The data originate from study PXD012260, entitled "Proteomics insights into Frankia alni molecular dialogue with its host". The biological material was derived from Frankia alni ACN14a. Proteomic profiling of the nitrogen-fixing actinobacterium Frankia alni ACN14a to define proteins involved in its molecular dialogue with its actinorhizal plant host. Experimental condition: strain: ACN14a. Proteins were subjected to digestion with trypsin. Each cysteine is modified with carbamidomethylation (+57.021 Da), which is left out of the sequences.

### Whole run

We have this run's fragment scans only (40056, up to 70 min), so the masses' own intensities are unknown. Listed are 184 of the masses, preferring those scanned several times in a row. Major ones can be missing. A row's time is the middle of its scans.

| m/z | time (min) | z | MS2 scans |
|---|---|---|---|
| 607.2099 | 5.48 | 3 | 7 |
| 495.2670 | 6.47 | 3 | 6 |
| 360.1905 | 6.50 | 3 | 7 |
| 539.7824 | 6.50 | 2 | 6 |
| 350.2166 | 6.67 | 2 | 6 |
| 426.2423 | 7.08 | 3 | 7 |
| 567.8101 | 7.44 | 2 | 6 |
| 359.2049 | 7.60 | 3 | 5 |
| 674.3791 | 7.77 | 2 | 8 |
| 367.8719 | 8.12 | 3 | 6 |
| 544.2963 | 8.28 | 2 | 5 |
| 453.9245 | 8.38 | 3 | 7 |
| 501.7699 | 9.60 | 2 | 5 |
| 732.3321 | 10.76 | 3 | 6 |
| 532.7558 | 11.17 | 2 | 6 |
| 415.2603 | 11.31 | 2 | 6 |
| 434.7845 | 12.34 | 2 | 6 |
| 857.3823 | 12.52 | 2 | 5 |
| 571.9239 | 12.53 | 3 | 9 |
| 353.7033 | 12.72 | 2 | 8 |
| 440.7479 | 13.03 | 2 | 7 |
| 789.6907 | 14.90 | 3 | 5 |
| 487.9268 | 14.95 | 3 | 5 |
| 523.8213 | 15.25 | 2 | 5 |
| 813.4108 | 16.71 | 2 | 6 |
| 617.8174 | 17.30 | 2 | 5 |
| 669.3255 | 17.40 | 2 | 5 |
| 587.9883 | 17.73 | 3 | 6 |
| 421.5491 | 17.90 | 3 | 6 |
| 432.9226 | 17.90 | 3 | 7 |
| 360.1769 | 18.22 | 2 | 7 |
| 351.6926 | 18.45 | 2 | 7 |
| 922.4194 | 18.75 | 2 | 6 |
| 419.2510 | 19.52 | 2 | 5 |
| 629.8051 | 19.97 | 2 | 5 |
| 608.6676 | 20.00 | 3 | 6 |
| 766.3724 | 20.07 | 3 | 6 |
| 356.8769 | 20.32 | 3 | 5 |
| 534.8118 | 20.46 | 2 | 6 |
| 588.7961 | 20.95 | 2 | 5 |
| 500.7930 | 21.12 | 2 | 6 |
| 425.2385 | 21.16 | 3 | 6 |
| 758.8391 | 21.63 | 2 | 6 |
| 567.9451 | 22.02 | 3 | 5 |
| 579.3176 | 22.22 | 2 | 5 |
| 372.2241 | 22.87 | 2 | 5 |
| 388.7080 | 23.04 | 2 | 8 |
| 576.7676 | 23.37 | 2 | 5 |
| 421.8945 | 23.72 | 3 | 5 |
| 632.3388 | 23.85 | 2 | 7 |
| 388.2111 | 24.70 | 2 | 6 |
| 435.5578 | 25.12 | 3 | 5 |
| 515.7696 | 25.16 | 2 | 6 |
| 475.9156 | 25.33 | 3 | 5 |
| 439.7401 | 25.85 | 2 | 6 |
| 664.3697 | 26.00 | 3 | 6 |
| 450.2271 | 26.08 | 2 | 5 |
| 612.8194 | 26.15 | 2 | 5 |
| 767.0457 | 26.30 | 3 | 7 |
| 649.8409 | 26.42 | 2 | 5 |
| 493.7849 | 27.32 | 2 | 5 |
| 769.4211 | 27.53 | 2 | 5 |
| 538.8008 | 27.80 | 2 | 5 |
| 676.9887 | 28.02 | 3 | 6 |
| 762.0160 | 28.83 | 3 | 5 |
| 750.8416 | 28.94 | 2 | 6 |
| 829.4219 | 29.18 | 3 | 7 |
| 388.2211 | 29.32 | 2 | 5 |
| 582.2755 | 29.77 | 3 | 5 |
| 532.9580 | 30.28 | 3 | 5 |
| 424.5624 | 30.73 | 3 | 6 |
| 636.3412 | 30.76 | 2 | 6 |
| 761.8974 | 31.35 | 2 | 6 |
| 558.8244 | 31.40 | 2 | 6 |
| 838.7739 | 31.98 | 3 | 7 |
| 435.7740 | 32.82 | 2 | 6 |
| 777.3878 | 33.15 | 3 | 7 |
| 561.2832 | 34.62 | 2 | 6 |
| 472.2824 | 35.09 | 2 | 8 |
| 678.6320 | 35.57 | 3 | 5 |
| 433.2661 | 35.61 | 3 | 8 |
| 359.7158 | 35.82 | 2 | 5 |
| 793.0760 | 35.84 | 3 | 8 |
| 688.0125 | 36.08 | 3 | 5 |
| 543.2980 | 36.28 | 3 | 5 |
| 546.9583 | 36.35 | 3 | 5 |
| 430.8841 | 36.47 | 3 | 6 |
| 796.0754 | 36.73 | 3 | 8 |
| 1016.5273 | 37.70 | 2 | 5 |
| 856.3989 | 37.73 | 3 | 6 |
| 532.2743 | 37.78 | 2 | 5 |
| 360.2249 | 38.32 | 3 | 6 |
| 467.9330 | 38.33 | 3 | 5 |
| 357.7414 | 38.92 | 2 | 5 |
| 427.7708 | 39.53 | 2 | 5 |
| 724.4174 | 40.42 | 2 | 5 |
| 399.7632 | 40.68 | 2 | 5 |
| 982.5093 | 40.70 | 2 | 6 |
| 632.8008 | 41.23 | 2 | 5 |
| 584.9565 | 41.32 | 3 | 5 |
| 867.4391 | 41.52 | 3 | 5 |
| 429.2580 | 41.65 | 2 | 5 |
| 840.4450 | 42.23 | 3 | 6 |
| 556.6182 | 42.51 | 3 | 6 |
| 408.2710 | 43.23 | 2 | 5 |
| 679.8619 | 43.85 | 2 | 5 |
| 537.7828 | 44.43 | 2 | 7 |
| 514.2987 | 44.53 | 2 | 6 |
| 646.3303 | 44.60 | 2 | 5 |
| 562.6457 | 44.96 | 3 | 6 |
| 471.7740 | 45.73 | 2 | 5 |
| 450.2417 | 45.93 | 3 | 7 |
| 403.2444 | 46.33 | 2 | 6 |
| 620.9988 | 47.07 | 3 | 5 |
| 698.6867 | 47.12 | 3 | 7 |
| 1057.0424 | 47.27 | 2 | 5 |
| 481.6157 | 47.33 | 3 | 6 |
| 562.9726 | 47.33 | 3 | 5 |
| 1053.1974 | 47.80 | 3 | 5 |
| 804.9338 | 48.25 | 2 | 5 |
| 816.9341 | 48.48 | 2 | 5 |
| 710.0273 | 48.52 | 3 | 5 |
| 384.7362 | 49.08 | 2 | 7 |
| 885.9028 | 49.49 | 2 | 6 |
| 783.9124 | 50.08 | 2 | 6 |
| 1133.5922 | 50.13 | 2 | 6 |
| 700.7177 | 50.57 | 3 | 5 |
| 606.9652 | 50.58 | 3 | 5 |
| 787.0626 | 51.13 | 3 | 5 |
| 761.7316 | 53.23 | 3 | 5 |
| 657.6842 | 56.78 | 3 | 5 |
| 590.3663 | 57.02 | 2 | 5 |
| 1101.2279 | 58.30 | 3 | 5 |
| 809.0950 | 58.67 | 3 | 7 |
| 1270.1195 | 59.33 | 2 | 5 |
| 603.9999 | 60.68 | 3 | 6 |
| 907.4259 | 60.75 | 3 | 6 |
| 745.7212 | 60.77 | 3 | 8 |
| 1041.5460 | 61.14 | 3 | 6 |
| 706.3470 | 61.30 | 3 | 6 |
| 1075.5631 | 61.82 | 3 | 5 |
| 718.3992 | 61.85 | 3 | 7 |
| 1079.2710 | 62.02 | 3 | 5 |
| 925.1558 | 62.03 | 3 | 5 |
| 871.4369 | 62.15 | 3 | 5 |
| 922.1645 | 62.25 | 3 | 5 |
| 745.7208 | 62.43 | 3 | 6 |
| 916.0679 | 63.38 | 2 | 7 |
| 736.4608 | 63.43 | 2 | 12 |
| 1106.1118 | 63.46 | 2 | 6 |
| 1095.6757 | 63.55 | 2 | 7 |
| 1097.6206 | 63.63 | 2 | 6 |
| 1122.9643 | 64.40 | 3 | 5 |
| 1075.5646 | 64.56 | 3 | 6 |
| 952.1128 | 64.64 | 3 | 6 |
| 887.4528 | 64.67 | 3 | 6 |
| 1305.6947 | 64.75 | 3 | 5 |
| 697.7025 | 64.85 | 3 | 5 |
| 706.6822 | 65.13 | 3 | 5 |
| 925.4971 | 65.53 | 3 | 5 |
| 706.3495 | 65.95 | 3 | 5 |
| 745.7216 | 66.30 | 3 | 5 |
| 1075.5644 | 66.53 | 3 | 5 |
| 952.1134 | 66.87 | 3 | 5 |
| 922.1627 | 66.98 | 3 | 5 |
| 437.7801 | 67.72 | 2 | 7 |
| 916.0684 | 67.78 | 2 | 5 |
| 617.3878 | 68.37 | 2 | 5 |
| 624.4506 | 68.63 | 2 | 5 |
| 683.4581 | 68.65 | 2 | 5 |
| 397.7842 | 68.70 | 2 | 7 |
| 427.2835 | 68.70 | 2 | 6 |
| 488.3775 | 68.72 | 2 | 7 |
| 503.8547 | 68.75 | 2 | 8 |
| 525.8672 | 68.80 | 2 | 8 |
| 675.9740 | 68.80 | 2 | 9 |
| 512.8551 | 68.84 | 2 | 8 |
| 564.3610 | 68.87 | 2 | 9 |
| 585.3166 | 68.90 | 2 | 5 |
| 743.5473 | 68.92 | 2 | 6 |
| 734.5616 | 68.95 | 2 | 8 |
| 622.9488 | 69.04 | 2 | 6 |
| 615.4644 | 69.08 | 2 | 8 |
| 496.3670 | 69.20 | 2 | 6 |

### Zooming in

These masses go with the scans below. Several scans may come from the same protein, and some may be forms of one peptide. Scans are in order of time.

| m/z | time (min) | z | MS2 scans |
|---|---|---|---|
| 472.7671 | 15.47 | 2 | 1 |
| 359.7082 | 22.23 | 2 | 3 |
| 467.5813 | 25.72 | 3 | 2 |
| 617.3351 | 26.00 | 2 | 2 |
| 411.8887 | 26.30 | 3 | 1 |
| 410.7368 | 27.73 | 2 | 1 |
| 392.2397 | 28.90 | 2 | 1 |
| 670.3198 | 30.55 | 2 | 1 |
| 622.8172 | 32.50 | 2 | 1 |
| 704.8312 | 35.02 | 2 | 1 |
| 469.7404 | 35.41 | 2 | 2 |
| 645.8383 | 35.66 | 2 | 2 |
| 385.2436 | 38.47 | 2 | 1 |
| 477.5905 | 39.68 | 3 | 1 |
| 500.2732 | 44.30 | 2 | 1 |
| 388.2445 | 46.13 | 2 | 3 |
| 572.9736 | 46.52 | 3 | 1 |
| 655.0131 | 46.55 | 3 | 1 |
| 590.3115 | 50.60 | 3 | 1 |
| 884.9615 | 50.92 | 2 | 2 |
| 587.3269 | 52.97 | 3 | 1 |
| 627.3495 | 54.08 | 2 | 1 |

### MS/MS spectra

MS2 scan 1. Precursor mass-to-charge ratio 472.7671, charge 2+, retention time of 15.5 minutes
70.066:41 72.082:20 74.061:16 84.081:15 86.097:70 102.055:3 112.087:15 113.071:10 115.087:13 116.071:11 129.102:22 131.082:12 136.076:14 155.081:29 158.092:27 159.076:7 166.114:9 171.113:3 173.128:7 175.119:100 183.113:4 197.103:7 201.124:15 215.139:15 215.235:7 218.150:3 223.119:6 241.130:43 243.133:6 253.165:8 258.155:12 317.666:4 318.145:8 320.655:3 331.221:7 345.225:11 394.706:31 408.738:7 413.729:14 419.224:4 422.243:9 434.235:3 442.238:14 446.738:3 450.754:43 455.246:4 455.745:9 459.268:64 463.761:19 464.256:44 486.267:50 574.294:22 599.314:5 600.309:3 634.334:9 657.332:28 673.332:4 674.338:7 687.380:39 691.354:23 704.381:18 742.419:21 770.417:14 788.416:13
Candidate: TRLDNGLR (99%)
Protein: Zinc protease (FRAAL6042, Q0RD08)
Labelled peaks: 74.061 a1, 86.097 imm L/I, 112.087 imm R-NH3, 158.092 y1-NH3, 171.113 internal GL, 175.119 y1, 241.130 b2-NH3, 258.155 b2, 320.655 b6-NH3++, 345.225 y3, 413.729 y7-NH3++, 422.243 y7++, 442.238 y4-NH3, 459.268 y4, 463.761 precursor-H2O++, 464.256 precursor-NH3++, 486.267 b4, 574.294 y5, 600.309 b5, 657.332 b6, 687.380 y6, 742.419 a7, 770.417 b7

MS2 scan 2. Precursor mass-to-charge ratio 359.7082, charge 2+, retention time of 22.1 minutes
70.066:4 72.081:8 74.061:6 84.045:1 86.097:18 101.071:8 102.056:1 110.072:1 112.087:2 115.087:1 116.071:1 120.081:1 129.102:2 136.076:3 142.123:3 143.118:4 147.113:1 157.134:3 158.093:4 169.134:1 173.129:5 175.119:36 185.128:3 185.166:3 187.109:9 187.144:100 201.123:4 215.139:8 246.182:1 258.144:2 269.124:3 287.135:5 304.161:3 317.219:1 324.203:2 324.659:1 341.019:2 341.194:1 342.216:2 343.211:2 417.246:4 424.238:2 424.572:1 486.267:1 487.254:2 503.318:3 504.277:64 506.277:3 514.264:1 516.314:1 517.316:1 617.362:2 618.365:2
Candidate: TASAAVAK (25%)
Protein: Uncharacterized protein (FRAAL3057, Q0RLA4), if the peptide is right
Labelled peaks: 72.081 imm V, 74.061 a1, 129.102 y1-H2O, 147.113 y1, 201.123 y2-NH3, 317.219 y3, 617.362 y7

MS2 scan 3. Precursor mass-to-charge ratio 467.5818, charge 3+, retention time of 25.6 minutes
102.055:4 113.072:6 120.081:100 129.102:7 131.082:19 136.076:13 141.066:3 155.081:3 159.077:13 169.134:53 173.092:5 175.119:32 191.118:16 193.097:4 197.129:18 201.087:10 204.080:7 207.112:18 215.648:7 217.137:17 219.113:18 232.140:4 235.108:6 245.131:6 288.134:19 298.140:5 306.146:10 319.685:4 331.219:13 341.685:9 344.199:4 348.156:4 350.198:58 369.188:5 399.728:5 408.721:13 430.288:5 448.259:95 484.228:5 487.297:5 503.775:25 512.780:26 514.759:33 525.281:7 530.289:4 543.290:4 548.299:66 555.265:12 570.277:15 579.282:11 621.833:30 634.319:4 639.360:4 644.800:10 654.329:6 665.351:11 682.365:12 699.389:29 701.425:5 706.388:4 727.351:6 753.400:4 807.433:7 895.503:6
Candidate: ASFAEPVPAAERR (99%)
Protein: Zinc protease (FRAAL6042, Q0RD08)
Labelled peaks: 102.055 imm E, 120.081 imm F, 131.082 a2, 141.066 b2-H2O, 159.077 b2, 169.134 internal PV-CO, 173.092 internal AE-CO, 175.119 y1, 191.118 internal FA-CO, 197.129 internal PV, 201.087 internal AE, 207.112 internal SF-CO, 219.113 internal FA, 235.108 internal SF, 288.134 b3-H2O, 298.140 internal AEP, 306.146 b3, 331.219 y2, 341.685 y6-NH3++, 348.156 internal FAE, 350.198 y6++, 399.728 y7++, 448.259 y8++, 503.775 y9-H2O++, 512.780 y9++, 525.281 internal PAAER, 548.299 y10++, 621.833 y11++, 665.351 y12++, 682.365 y6-NH3, 699.389 y6, 895.503 y8

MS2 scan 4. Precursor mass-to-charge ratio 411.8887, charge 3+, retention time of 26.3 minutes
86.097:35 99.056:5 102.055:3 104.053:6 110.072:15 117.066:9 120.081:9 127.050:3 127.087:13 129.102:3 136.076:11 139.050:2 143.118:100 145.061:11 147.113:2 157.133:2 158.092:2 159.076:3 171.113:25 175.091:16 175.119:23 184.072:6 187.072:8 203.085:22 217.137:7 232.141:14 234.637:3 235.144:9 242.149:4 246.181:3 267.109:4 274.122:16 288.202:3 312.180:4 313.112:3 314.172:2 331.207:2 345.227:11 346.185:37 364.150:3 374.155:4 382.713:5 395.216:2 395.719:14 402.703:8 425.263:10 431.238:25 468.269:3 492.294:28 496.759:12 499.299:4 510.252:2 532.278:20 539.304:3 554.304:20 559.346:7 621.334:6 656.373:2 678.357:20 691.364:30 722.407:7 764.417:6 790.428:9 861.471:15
Candidate: GLAMAVHELHR (99%)
Protein: Zinc protease (FRAAL6042, Q0RD08)
Labelled peaks: 86.097 imm L/I, 102.055 imm E, 104.053 imm M, 110.072 imm H, 143.118 a2, 158.092 y1-NH3, 171.113 b2, 175.091 internal AM-CO, 175.119 y1, 203.085 internal AM, 242.149 b3, 267.109 internal HE, 274.122 internal AMA, 312.180 y2, 346.185 y5++, 395.719 y6++, 425.263 y3, 431.238 y7++, 496.759 y8++, 532.278 y9++, 554.304 y4, 691.364 y5, 790.428 y6, 861.471 y7
Probable second peptide in the scan: MIMPPQAHGVR, charge 3, m/z 412.88; its peaks: 331.207 y3, 468.269 y4, 539.304 y5, 764.417 y7

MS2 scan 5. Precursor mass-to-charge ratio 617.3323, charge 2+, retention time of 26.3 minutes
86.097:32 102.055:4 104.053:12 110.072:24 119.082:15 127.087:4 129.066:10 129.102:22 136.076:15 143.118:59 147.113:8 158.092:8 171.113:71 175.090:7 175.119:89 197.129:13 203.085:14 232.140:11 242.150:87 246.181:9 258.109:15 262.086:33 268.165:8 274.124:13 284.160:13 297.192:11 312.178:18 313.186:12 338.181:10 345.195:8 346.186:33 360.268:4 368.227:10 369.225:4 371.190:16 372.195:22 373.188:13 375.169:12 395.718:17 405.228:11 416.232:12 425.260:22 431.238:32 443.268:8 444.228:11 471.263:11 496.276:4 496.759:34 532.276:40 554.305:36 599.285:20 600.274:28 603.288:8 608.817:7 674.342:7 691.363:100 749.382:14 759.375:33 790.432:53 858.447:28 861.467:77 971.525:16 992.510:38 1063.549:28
The same neutral mass as scan 4, at another charge and at about the same time. The peaks in common include that scan's y5, y5++, y6, y6++, y7, y7++, y8++ and y9++.
Candidate: GLAMAVHELHR (99%)
Protein: Zinc protease (FRAAL6042, Q0RD08)
Labelled peaks: 86.097 imm L/I, 102.055 imm E, 104.053 imm M, 110.072 imm H, 143.118 a2, 158.092 y1-NH3, 171.113 b2, 175.090 internal AM-CO, 175.119 y1, 203.085 internal AM, 242.150 b3, 274.124 internal AMA, 312.178 y2, 345.195 a4, 346.186 y5++, 373.188 b4, 395.718 y6++, 416.232 a5, 425.260 y3, 431.238 y7++, 444.228 b5, 496.759 y8++, 532.276 y9++, 554.305 y4, 608.817 precursor-NH3++, 674.342 y5-NH3, 691.363 y5, 790.432 y6, 861.467 y7, 992.510 y8, 1063.549 y9

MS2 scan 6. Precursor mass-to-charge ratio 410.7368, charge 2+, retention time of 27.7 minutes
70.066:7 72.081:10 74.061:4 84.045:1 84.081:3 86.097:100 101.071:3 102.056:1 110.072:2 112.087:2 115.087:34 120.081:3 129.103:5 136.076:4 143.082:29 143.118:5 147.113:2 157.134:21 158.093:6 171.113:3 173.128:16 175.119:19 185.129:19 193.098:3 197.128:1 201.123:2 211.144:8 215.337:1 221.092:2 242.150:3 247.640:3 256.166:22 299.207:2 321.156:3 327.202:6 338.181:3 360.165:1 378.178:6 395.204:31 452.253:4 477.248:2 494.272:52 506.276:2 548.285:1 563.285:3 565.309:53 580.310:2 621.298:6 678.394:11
Candidate: AALAVGYR (99%)
Protein: Zinc protease (FRAAL6042, Q0RD08)
Labelled peaks: 72.081 imm V, 86.097 imm L/I, 112.087 imm R-NH3, 115.087 a2, 136.076 imm Y, 143.082 b2, 143.118 internal AV-CO, 157.134 internal AL-CO, 158.093 y1-NH3, 171.113 internal AV, 175.119 y1, 185.129 internal AL, 193.098 internal GY-CO, 221.092 internal GY, 247.640 y4++, 256.166 b3, 299.207 a4, 321.156 y2-NH3, 327.202 b4, 338.181 y2, 378.178 y3-NH3, 395.204 y3, 477.248 y4-NH3, 494.272 y4, 548.285 y5-NH3, 565.309 y5, 678.394 y6

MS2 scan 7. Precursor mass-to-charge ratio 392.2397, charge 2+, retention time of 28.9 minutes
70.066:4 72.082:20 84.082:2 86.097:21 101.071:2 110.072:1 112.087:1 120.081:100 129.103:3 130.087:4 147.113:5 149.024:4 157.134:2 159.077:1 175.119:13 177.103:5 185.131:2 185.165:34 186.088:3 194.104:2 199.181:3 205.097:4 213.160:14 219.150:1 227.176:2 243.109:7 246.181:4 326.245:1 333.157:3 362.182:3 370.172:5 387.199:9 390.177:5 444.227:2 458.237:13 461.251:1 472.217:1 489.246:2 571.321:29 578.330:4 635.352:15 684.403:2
Candidate: VLLAPDR (99%)
Protein: Zinc protease (FRAAL6042, Q0RD08)
Labelled peaks: 70.066 imm P, 72.082 imm V, 86.097 imm L/I, 112.087 imm R-NH3, 175.119 y1, 185.165 a2, 199.181 internal LL-CO, 213.160 b2, 227.176 internal LL, 326.245 b3, 370.172 y3-NH3, 387.199 y3, 458.237 y4, 571.321 y5, 684.403 y6

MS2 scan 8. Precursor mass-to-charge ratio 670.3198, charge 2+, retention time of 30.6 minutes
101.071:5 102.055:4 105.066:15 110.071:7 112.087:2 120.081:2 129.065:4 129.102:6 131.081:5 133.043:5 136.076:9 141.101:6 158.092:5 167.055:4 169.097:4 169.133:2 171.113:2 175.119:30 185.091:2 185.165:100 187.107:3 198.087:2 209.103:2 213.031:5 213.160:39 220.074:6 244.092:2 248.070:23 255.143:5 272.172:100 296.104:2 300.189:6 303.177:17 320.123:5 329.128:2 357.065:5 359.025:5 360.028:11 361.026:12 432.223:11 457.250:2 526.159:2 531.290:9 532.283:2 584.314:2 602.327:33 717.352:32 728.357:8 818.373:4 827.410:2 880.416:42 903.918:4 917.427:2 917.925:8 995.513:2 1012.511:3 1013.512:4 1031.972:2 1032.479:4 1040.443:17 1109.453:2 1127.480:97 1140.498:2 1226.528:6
Candidate: IVSCYDAVEGAR (99%)
Protein: Ribosomal RNA small subunit methyltransferase I (rsmI, Q0RCB5)
Labelled peaks: 101.071 internal GA-CO, 102.055 imm E, 112.087 imm R-NH3, 129.065 internal GA, 133.043 imm C(cam), 136.076 imm Y, 158.092 y1-NH3, 169.097 internal VS-H2O, 171.113 internal AV, 175.119 y1, 185.165 a2, 187.107 internal VS, 213.160 b2, 220.074 internal SC-CO, 248.070 internal SC, 300.189 b3, 303.177 y3, 432.223 y4, 526.159 internal SCYD, 531.290 y5, 584.314 y6-H2O, 602.327 y6, 717.352 y7, 880.416 y8, 1040.443 y9, 1127.480 y10

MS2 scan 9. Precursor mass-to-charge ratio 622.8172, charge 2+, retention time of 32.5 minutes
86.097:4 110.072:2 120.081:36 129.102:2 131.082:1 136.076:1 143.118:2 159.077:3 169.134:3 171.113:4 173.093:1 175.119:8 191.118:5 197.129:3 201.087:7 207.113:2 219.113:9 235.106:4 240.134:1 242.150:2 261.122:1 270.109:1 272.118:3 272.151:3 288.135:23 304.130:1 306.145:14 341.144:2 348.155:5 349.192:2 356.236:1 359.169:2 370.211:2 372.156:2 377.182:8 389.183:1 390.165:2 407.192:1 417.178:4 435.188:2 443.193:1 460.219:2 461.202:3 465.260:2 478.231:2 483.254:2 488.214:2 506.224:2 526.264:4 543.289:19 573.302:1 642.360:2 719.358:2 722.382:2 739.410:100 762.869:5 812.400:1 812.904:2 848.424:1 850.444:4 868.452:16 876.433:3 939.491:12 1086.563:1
Compared with scan 3, the neutral mass is about 156.10 Da lighter. Recurring here: scan 3's b2, b3 and y1. Shifted by that mass, divided by the ion's charge: that scan's y6 to 543.289 (y5 here), y8 to 739.410 (y7 here), y8++ to 370.211 (y7++ here).
Candidate: ASFAEPVPAAER (99%)
Protein: Zinc protease (FRAAL6042, Q0RD08)
Labelled peaks: 120.081 imm F, 131.082 a2, 159.077 b2, 169.134 internal PV-CO, 173.093 internal AE-CO, 175.119 y1, 191.118 internal FA-CO, 197.129 internal PV, 201.087 internal AE, 207.113 internal SF-CO, 219.113 internal FA, 235.106 internal SF, 240.134 internal PAA, 288.135 b3-H2O, 306.145 b3, 348.155 internal FAE, 359.169 b4-H2O, 370.211 y7++, 377.182 b4, 435.188 internal SFAE, 478.231 a5, 488.214 b5-H2O, 506.224 b5, 526.264 y5-NH3, 543.289 y5, 642.360 y6, 722.382 y7-NH3, 739.410 y7, 850.444 y8-H2O, 868.452 y8, 939.491 y9, 1086.563 y10

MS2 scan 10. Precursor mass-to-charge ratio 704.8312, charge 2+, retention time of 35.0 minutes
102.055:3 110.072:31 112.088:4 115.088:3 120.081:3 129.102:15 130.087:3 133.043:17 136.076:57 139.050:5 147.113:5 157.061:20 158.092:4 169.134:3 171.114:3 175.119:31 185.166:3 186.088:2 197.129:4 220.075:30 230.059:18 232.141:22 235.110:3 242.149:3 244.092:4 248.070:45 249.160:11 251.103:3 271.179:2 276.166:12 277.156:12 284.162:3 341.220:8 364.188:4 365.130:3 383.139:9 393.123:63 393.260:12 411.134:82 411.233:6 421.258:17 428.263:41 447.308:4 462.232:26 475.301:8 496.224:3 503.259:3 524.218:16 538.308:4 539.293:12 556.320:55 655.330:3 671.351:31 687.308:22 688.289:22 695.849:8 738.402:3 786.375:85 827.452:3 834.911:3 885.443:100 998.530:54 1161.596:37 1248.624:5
Candidate: CSYLVDDQPVGR (99%)
Protein: Molybdopterin converting factor (FRAAL0938, Q0RS61)
Labelled peaks: 112.088 imm R-NH3, 133.043 a1, 136.076 imm Y, 158.092 y1-NH3, 169.134 internal PV-CO, 175.119 y1, 197.129 internal PV, 220.075 a2, 230.059 b2-H2O, 232.141 y2, 244.092 internal DQ, 248.070 b2, 249.160 internal YL-CO, 251.103 internal SY, 277.156 internal YL, 364.188 internal SYL, 383.139 a3, 393.123 b3-H2O, 411.134 b3, 411.233 y4-NH3, 428.263 y4, 496.224 a4, 524.218 b4, 539.293 y5-NH3, 556.320 y5, 671.351 y6, 786.375 y7, 885.443 y8, 998.530 y9, 1161.596 y10, 1248.624 y11

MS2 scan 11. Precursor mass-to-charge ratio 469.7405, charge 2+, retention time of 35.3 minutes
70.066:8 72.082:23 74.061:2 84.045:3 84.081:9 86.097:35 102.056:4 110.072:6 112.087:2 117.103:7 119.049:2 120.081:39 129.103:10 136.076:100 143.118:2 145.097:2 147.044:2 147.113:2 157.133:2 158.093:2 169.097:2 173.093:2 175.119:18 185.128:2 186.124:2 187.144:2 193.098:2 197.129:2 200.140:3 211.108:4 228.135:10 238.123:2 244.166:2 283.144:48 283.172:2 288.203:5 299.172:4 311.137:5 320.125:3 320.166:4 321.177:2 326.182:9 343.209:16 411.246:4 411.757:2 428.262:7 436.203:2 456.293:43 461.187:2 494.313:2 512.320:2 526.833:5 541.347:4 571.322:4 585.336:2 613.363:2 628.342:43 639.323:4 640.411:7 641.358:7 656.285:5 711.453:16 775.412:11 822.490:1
Candidate: YFGDIPAR (99%)
Protein: Zinc protease (FRAAL6042, Q0RD08)
Labelled peaks: 70.066 imm P, 86.097 imm L/I, 112.087 imm R-NH3, 120.081 imm F, 136.076 imm Y, 158.093 y1-NH3, 169.097 internal PA, 175.119 y1, 283.144 a2, 311.137 b2, 320.125 internal FGD, 326.182 y3-NH3, 343.209 y3, 456.293 y4, 571.322 y5, 628.342 y6, 775.412 y7

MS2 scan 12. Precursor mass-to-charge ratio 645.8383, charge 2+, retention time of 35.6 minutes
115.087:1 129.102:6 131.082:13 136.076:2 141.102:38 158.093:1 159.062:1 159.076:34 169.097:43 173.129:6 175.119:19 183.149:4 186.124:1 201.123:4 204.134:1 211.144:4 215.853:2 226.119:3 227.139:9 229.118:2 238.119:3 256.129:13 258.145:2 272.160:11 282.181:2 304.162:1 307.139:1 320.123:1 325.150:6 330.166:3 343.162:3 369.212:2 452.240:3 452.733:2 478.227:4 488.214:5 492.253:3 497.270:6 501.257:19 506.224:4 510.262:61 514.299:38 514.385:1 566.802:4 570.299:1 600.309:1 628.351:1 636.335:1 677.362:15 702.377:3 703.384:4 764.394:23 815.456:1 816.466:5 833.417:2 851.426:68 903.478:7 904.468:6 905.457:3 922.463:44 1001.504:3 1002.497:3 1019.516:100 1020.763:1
Candidate: SALPASSYPIER (99%)
Protein: Zinc protease (FRAAL6042, Q0RD08)
Labelled peaks: 131.082 a2, 136.076 imm Y, 141.102 internal PA-CO, 158.093 y1-NH3, 159.076 b2, 169.097 internal PA, 175.119 y1, 183.149 internal LP-CO, 211.144 internal LP, 238.119 internal PAS-H2O, 256.129 internal PAS, 272.160 b3, 282.181 internal ALP, 304.162 y2, 343.162 internal PASS, 369.212 b4, 452.733 y8-H2O++, 497.270 y4-NH3, 501.257 y9-H2O++, 506.224 internal PASSY, 510.262 y9++, 514.299 y4, 566.802 y10++, 677.362 y5, 764.394 y6, 833.417 y7-H2O, 851.426 y7, 922.463 y8, 1001.504 y9-H2O, 1002.497 y9-NH3, 1019.516 y9

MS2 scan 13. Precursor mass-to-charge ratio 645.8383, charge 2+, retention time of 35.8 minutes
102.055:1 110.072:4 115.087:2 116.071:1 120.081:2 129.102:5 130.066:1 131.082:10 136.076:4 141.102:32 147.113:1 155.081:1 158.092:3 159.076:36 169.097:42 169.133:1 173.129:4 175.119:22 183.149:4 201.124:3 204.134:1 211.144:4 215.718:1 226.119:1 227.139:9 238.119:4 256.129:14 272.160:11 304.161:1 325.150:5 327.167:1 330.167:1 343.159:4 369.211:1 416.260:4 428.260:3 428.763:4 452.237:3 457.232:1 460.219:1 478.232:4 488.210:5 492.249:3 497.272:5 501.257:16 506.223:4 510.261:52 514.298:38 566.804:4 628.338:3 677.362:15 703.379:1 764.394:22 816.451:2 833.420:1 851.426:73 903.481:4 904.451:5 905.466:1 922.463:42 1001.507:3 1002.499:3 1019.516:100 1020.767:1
Same precursor as scan 12 and at about the same time. The peaks in common include that scan's y4, y5, y6, y7, y8, y9, y9++ and y10++.
Candidate: SALPASSYPIER (99%)
Protein: Zinc protease (FRAAL6042, Q0RD08)
Labelled peaks: 102.055 imm E, 131.082 a2, 136.076 imm Y, 141.102 internal PA-CO, 158.092 y1-NH3, 159.076 b2, 169.097 internal PA, 175.119 y1, 183.149 internal LP-CO, 211.144 internal LP, 238.119 internal PAS-H2O, 256.129 internal PAS, 272.160 b3, 304.161 y2, 343.159 internal PASS, 369.211 b4, 497.272 y4-NH3, 501.257 y9-H2O++, 506.223 internal PASSY, 510.261 y9++, 514.298 y4, 566.804 y10++, 677.362 y5, 764.394 y6, 833.420 y7-H2O, 851.426 y7, 904.451 y8-H2O, 922.463 y8, 1001.507 y9-H2O, 1019.516 y9

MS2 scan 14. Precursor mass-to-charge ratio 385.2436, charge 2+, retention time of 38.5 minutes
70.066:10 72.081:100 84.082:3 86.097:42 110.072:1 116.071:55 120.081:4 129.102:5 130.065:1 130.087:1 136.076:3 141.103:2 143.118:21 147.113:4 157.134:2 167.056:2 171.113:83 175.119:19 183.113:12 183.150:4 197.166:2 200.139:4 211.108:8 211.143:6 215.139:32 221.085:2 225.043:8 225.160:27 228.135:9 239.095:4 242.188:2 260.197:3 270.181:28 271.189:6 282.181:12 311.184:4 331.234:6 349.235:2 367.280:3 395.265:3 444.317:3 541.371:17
Candidate: no peptide assigned

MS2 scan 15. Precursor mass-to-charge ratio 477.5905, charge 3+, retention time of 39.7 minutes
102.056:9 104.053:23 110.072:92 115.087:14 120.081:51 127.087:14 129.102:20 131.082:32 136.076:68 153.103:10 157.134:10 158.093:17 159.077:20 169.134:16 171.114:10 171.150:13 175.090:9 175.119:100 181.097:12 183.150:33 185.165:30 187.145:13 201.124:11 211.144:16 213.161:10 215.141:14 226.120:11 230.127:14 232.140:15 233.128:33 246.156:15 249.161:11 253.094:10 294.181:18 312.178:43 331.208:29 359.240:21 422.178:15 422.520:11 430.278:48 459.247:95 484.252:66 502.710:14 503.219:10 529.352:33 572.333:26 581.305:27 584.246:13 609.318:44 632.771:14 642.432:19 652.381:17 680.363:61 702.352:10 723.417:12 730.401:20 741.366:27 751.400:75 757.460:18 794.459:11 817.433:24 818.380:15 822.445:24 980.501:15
Candidate: RPTEPVAAMFVGR (99%)
Protein: N-acetyltransferase domain-containing protein (FRAAL1873, Q0RPK8)
Labelled peaks: 102.056 imm E, 104.053 imm M, 120.081 imm F, 158.093 y1-NH3, 175.119 y1, 232.140 y2, 331.208 y3, 484.252 b4, 581.305 b5, 609.318 y5, 652.381 a6, 680.363 b6, 723.417 a7, 751.400 b7, 822.445 b8

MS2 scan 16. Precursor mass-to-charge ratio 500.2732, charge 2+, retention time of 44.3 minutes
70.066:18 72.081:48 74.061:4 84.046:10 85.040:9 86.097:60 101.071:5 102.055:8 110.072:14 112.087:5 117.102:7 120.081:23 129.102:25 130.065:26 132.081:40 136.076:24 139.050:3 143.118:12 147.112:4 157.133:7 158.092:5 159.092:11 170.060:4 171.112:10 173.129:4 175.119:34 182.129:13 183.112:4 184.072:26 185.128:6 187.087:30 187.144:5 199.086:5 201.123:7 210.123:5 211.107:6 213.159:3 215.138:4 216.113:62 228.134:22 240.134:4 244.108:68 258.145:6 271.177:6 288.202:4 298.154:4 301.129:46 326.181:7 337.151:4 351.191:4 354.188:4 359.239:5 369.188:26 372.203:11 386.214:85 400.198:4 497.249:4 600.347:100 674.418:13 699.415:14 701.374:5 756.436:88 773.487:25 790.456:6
Candidate: GWGVTIPGGR (99%)
Protein: Secreted FAD-linked oxidase (FRAAL4636, Q0RGV8)
Labelled peaks: 70.066 imm P, 72.081 imm V, 74.061 imm T, 86.097 imm L/I, 112.087 imm R-NH3, 158.092 y1-NH3, 159.092 imm W, 173.129 internal VT-CO, 175.119 y1, 183.112 internal VT-H2O, 187.144 internal TI-CO, 201.123 internal VT, 215.138 internal TI, 216.113 a2, 240.134 internal GVT-H2O, 244.108 b2, 258.145 internal GVT, 301.129 b3, 369.188 y4-NH3, 372.203 a4, 386.214 y4, 400.198 b4, 600.347 y6, 699.415 y7, 756.436 y8

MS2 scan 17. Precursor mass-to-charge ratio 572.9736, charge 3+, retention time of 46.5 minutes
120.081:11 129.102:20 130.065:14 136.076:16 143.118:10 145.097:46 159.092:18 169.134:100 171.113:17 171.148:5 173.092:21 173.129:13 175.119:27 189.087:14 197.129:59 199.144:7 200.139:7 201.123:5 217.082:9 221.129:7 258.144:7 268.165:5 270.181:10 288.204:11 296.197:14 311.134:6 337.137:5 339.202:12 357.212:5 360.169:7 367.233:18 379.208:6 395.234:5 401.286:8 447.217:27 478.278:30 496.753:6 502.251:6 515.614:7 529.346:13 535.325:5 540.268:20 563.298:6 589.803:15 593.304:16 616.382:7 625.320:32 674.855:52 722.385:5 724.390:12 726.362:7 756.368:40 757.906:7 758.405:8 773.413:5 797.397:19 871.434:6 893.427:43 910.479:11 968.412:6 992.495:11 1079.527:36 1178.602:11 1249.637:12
Candidate: TAPVVAVSVHYDVGFR (99%)
Protein: Zinc protease (FRAAL6042, Q0RD08)
Labelled peaks: 120.081 imm F, 136.076 imm Y, 143.118 internal VA-CO, 145.097 a2, 169.134 internal PV-CO, 171.113 internal VA, 171.148 internal VV-CO, 173.092 b2, 175.119 y1, 197.129 internal PV, 199.144 internal VV, 258.144 internal AVS, 268.165 internal APV, 270.181 internal VVA, 296.197 internal PVV, 357.212 internal VAVS, 367.233 internal APVV, 379.208 y3, 447.217 y7++, 478.278 y4, 496.753 y8++, 515.614 y14+++, 540.268 y9++, 589.803 y10++, 593.304 y5, 625.320 y11++, 674.855 y12++, 724.390 y13++, 756.368 y6, 893.427 y7, 992.495 y8, 1079.527 y9, 1178.602 y10, 1249.637 y11
Probable second peptide in the scan: SEEDYWIAYEMKR, charge 3, m/z 573.93; its peaks: 217.082 b2, 563.298 y4, 726.362 y5, 797.397 y6, 910.479 y7

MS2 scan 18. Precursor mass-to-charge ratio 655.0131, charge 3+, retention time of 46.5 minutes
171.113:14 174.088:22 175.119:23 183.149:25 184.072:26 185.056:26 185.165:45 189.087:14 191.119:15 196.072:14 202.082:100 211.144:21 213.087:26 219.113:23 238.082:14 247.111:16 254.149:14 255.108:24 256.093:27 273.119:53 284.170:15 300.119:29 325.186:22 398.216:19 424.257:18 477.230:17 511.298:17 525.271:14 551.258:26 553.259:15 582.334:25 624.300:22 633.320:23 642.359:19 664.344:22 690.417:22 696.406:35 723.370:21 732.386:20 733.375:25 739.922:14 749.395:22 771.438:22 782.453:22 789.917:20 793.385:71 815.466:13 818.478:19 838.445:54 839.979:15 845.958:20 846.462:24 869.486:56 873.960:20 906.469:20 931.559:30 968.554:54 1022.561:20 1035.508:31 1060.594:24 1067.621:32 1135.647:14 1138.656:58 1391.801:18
Candidate: NSAPDSPGVAVVSSLALNHK (99%)
Protein: Secreted FAD-linked oxidase (FRAAL4636, Q0RGV8)
Labelled peaks: 171.113 internal VA, 174.088 a2, 184.072 b2-H2O, 185.056 b2-NH3, 202.082 b2, 213.087 internal PD, 254.149 internal PGV, 255.108 b3-H2O, 256.093 b3-NH3, 273.119 b3, 284.170 y2, 300.119 internal PDS, 325.186 internal PGVA, 398.216 y3, 424.257 internal PGVAV, 511.298 y4, 553.259 internal PDSPGV, 582.334 y5, 696.406 y14++, 739.922 y15++, 782.453 y7, 845.958 y17++, 846.462 y17++ 13C, 869.486 y8, 968.554 y9, 1067.621 y10, 1138.656 y11, 1391.801 y14

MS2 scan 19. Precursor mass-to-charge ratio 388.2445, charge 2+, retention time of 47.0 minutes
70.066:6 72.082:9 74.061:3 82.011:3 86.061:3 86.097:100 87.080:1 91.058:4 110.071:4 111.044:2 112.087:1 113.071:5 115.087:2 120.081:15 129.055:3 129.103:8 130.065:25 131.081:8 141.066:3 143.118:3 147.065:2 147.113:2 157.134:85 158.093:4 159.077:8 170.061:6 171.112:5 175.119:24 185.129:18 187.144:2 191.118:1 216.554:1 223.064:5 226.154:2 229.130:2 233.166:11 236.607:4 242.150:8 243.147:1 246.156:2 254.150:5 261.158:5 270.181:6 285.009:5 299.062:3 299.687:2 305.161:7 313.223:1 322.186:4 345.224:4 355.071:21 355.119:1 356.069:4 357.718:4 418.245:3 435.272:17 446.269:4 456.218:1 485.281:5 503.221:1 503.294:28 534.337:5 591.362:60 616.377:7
Candidate: ALGVLFR (99%)
Protein: Amidinotransferase (FRAAL4324, Q0RHQ8)
Labelled peaks: 72.082 imm V, 86.097 imm L/I, 112.087 imm R-NH3, 120.081 imm F, 143.118 internal LG-CO, 157.134 a2, 158.093 y1-NH3, 171.112 internal LG, 175.119 y1, 185.129 b2, 233.166 internal LF-CO, 242.150 b3, 261.158 internal LF, 270.181 internal LGV, 305.161 y2-NH3, 322.186 y2, 418.245 y3-NH3, 435.272 y3, 534.337 y4, 591.362 y5

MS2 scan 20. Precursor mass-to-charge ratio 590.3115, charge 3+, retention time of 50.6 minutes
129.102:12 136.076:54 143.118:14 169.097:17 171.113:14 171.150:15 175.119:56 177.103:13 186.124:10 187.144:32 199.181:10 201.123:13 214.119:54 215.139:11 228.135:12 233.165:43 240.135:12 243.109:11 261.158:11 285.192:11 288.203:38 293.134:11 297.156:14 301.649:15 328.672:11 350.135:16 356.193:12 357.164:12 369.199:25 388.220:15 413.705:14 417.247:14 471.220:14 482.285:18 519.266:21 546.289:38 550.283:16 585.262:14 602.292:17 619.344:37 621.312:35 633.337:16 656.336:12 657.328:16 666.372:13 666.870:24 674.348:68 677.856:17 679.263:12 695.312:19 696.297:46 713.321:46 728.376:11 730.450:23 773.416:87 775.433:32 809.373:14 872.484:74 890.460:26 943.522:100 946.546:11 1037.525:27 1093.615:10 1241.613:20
Candidate: QNLDNQIAVVQEEIR (99%)
Protein: Zinc protease (FRAAL6042, Q0RD08)
Labelled peaks: 143.118 internal AV-CO, 171.113 internal AV, 175.119 y1, 228.135 internal NL, 243.109 b2, 288.203 y2, 328.672 y5-H2O++, 356.193 b3, 417.247 y3, 471.220 b4, 546.289 y4, 585.262 b5, 656.336 y5-H2O, 674.348 y5, 695.312 b6-H2O, 696.297 b6-NH3, 713.321 b6, 773.416 y6, 809.373 b7-NH3, 872.484 y7, 943.522 y8
Probable second peptide in the scan: GGVVTIGFFDGVHLGHR, charge 3, m/z 589.98; its peaks: 214.119 b3, 369.199 y3, 482.285 y4, 619.344 y5, 775.433 y7, 890.460 y8, 1037.525 y9, 1241.613 y11

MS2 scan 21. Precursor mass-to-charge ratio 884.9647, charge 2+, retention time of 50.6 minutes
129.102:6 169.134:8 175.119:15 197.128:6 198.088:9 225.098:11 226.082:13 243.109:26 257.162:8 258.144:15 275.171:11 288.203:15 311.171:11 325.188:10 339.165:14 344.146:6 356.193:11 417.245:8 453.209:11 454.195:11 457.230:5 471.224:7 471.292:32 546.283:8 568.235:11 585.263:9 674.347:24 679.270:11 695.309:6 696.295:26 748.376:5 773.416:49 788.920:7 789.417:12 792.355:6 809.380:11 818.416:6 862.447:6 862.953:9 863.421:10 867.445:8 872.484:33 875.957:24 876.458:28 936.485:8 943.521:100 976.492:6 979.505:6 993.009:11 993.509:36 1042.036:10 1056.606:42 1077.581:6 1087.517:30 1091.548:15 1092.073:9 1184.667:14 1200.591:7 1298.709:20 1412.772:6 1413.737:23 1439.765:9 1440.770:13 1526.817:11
Same neutral mass as scan 20, in a different charge state and at about the same time. Recurring here: that scan's y1, y2, y3, y4, y5, y6, y7 and y8.
Candidate: QNLDNQIAVVQEEIR (99%)
Protein: Zinc protease (FRAAL6042, Q0RD08)
Labelled peaks: 175.119 y1, 225.098 b2-H2O, 226.082 b2-NH3, 243.109 b2, 288.203 y2, 339.165 b3-NH3, 356.193 b3, 417.245 y3, 453.209 b4-H2O, 454.195 b4-NH3, 471.224 b4, 546.283 y4, 568.235 b5-NH3, 585.263 b5, 674.347 y5, 695.309 b6-H2O, 696.295 b6-NH3, 773.416 y6, 809.380 b7-NH3, 872.484 y7, 875.957 precursor-H2O++, 876.458 precursor-NH3++, 943.521 y8, 1056.606 y9, 1184.667 y10, 1298.709 y11, 1413.737 y12, 1526.817 y13

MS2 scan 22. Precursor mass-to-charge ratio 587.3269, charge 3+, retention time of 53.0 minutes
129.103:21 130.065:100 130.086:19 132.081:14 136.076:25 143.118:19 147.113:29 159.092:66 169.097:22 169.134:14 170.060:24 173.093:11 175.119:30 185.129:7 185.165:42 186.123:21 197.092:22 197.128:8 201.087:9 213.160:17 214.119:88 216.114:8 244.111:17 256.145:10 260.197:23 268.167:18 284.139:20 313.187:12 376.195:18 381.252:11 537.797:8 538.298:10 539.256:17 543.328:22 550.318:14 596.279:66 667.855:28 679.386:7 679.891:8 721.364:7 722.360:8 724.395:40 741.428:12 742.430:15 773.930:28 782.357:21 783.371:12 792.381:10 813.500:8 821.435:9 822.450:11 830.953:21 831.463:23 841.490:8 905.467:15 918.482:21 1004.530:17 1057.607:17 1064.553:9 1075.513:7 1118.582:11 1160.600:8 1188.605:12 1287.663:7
Candidate: VNVLNRPYGGFPWIK (99%)
Protein: Zinc protease (FRAAL6042, Q0RD08)
Labelled peaks: 129.103 y1-H2O, 130.086 y1-NH3, 136.076 imm Y, 147.113 y1, 159.092 imm W, 186.123 a2, 197.092 b2-NH3, 214.119 b2, 260.197 y2, 313.187 b3, 543.328 y4, 667.855 y11++, 679.386 b6-NH3, 724.395 y12++, 773.930 y13++, 830.953 y14++, 1064.553 y9

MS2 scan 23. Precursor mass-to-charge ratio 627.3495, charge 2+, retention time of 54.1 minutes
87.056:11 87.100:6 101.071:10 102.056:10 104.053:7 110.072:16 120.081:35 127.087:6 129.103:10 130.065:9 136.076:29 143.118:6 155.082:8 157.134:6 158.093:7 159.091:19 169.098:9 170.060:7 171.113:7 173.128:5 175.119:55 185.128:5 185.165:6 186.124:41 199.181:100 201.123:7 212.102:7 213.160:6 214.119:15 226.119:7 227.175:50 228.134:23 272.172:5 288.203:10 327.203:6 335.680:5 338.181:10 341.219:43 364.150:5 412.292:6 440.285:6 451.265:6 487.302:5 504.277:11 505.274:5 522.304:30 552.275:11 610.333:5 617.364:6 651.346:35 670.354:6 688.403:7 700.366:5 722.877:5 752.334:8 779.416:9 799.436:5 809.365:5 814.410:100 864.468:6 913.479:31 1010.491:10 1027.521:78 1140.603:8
Candidate: LLNVYEALYR (99%)
Protein: Secreted FAD-linked oxidase (FRAAL4636, Q0RGV8)
Labelled peaks: 87.056 imm N, 102.056 imm E, 136.076 imm Y, 157.134 internal AL-CO, 158.093 y1-NH3, 175.119 y1, 185.128 internal AL, 186.124 internal NV-CO, 199.181 a2, 214.119 internal NV, 227.175 b2, 228.134 internal LN, 327.203 internal LNV, 338.181 y2, 341.219 b3, 364.150 internal YEA, 412.292 a4, 440.285 b4, 451.265 y3, 505.274 y4-NH3, 522.304 y4, 651.346 y5, 814.410 y6, 913.479 y7, 1010.491 y8-NH3, 1027.521 y8, 1140.603 y9

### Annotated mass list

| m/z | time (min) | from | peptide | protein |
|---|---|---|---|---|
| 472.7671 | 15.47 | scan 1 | TRLDNGLR | Zinc protease (Q0RD08) |
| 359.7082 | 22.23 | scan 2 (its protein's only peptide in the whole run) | TASAAVAK (only a guess) | Uncharacterized protein (Q0RLA4), if the peptide is right (rests on one peptide) |
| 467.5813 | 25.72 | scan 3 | ASFAEPVPAAERR | Zinc protease (Q0RD08) |
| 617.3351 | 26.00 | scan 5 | GLAMAVHELHR | Zinc protease (Q0RD08) |
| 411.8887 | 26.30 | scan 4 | GLAMAVHELHR | Zinc protease (Q0RD08) |
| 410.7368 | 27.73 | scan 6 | AALAVGYR | Zinc protease (Q0RD08) |
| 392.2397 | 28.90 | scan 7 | VLLAPDR | Zinc protease (Q0RD08) |
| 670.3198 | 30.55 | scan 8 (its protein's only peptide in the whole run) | IVSCYDAVEGAR | rsmI (rests on one peptide) |
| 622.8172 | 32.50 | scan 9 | ASFAEPVPAAER | Zinc protease (Q0RD08) |
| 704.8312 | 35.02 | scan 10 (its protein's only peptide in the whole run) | CSYLVDDQPVGR | Molybdopterin converting factor (Q0RS61) (rests on one peptide) |
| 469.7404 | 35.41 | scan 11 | YFGDIPAR | Zinc protease (Q0RD08) |
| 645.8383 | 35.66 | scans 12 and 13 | SALPASSYPIER | Zinc protease (Q0RD08) |
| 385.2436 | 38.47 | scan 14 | not assigned | - |
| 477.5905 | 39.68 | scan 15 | RPTEPVAAMFVGR | N-acetyltransferase domain-containing protein (Q0RPK8) |
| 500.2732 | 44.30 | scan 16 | GWGVTIPGGR | Secreted FAD-linked oxidase (Q0RGV8) |
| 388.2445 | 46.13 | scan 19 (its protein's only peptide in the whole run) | ALGVLFR | Amidinotransferase (Q0RHQ8) (rests on one peptide) |
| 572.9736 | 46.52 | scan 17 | TAPVVAVSVHYDVGFR | Zinc protease (Q0RD08) |
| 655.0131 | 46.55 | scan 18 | NSAPDSPGVAVVSSLALNHK | Secreted FAD-linked oxidase (Q0RGV8) |
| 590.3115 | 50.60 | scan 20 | QNLDNQIAVVQEEIR | Zinc protease (Q0RD08) |
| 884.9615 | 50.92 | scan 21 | QNLDNQIAVVQEEIR | Zinc protease (Q0RD08) |
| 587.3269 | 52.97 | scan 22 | VNVLNRPYGGFPWIK | Zinc protease (Q0RD08) |
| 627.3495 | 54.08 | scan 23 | LLNVYEALYR | Secreted FAD-linked oxidase (Q0RGV8) |

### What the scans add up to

- Scans 1, 3, 4, 5, 6, 7, 9, 11, 12, 13, 17, 20, 21 and 22: 11 peptides of Zinc protease (FRAAL6042, Q0RD08). These scans cover residues 20-62, 141-170, 233-240, 246-258, 269-276 and 396-406 of its 450 residues.
- Scans 16, 18 and 23: 3 peptides of Secreted FAD-linked oxidase (FRAAL4636, Q0RGV8). These scans cover residues 131-150 and 281-300 of its 543 residues.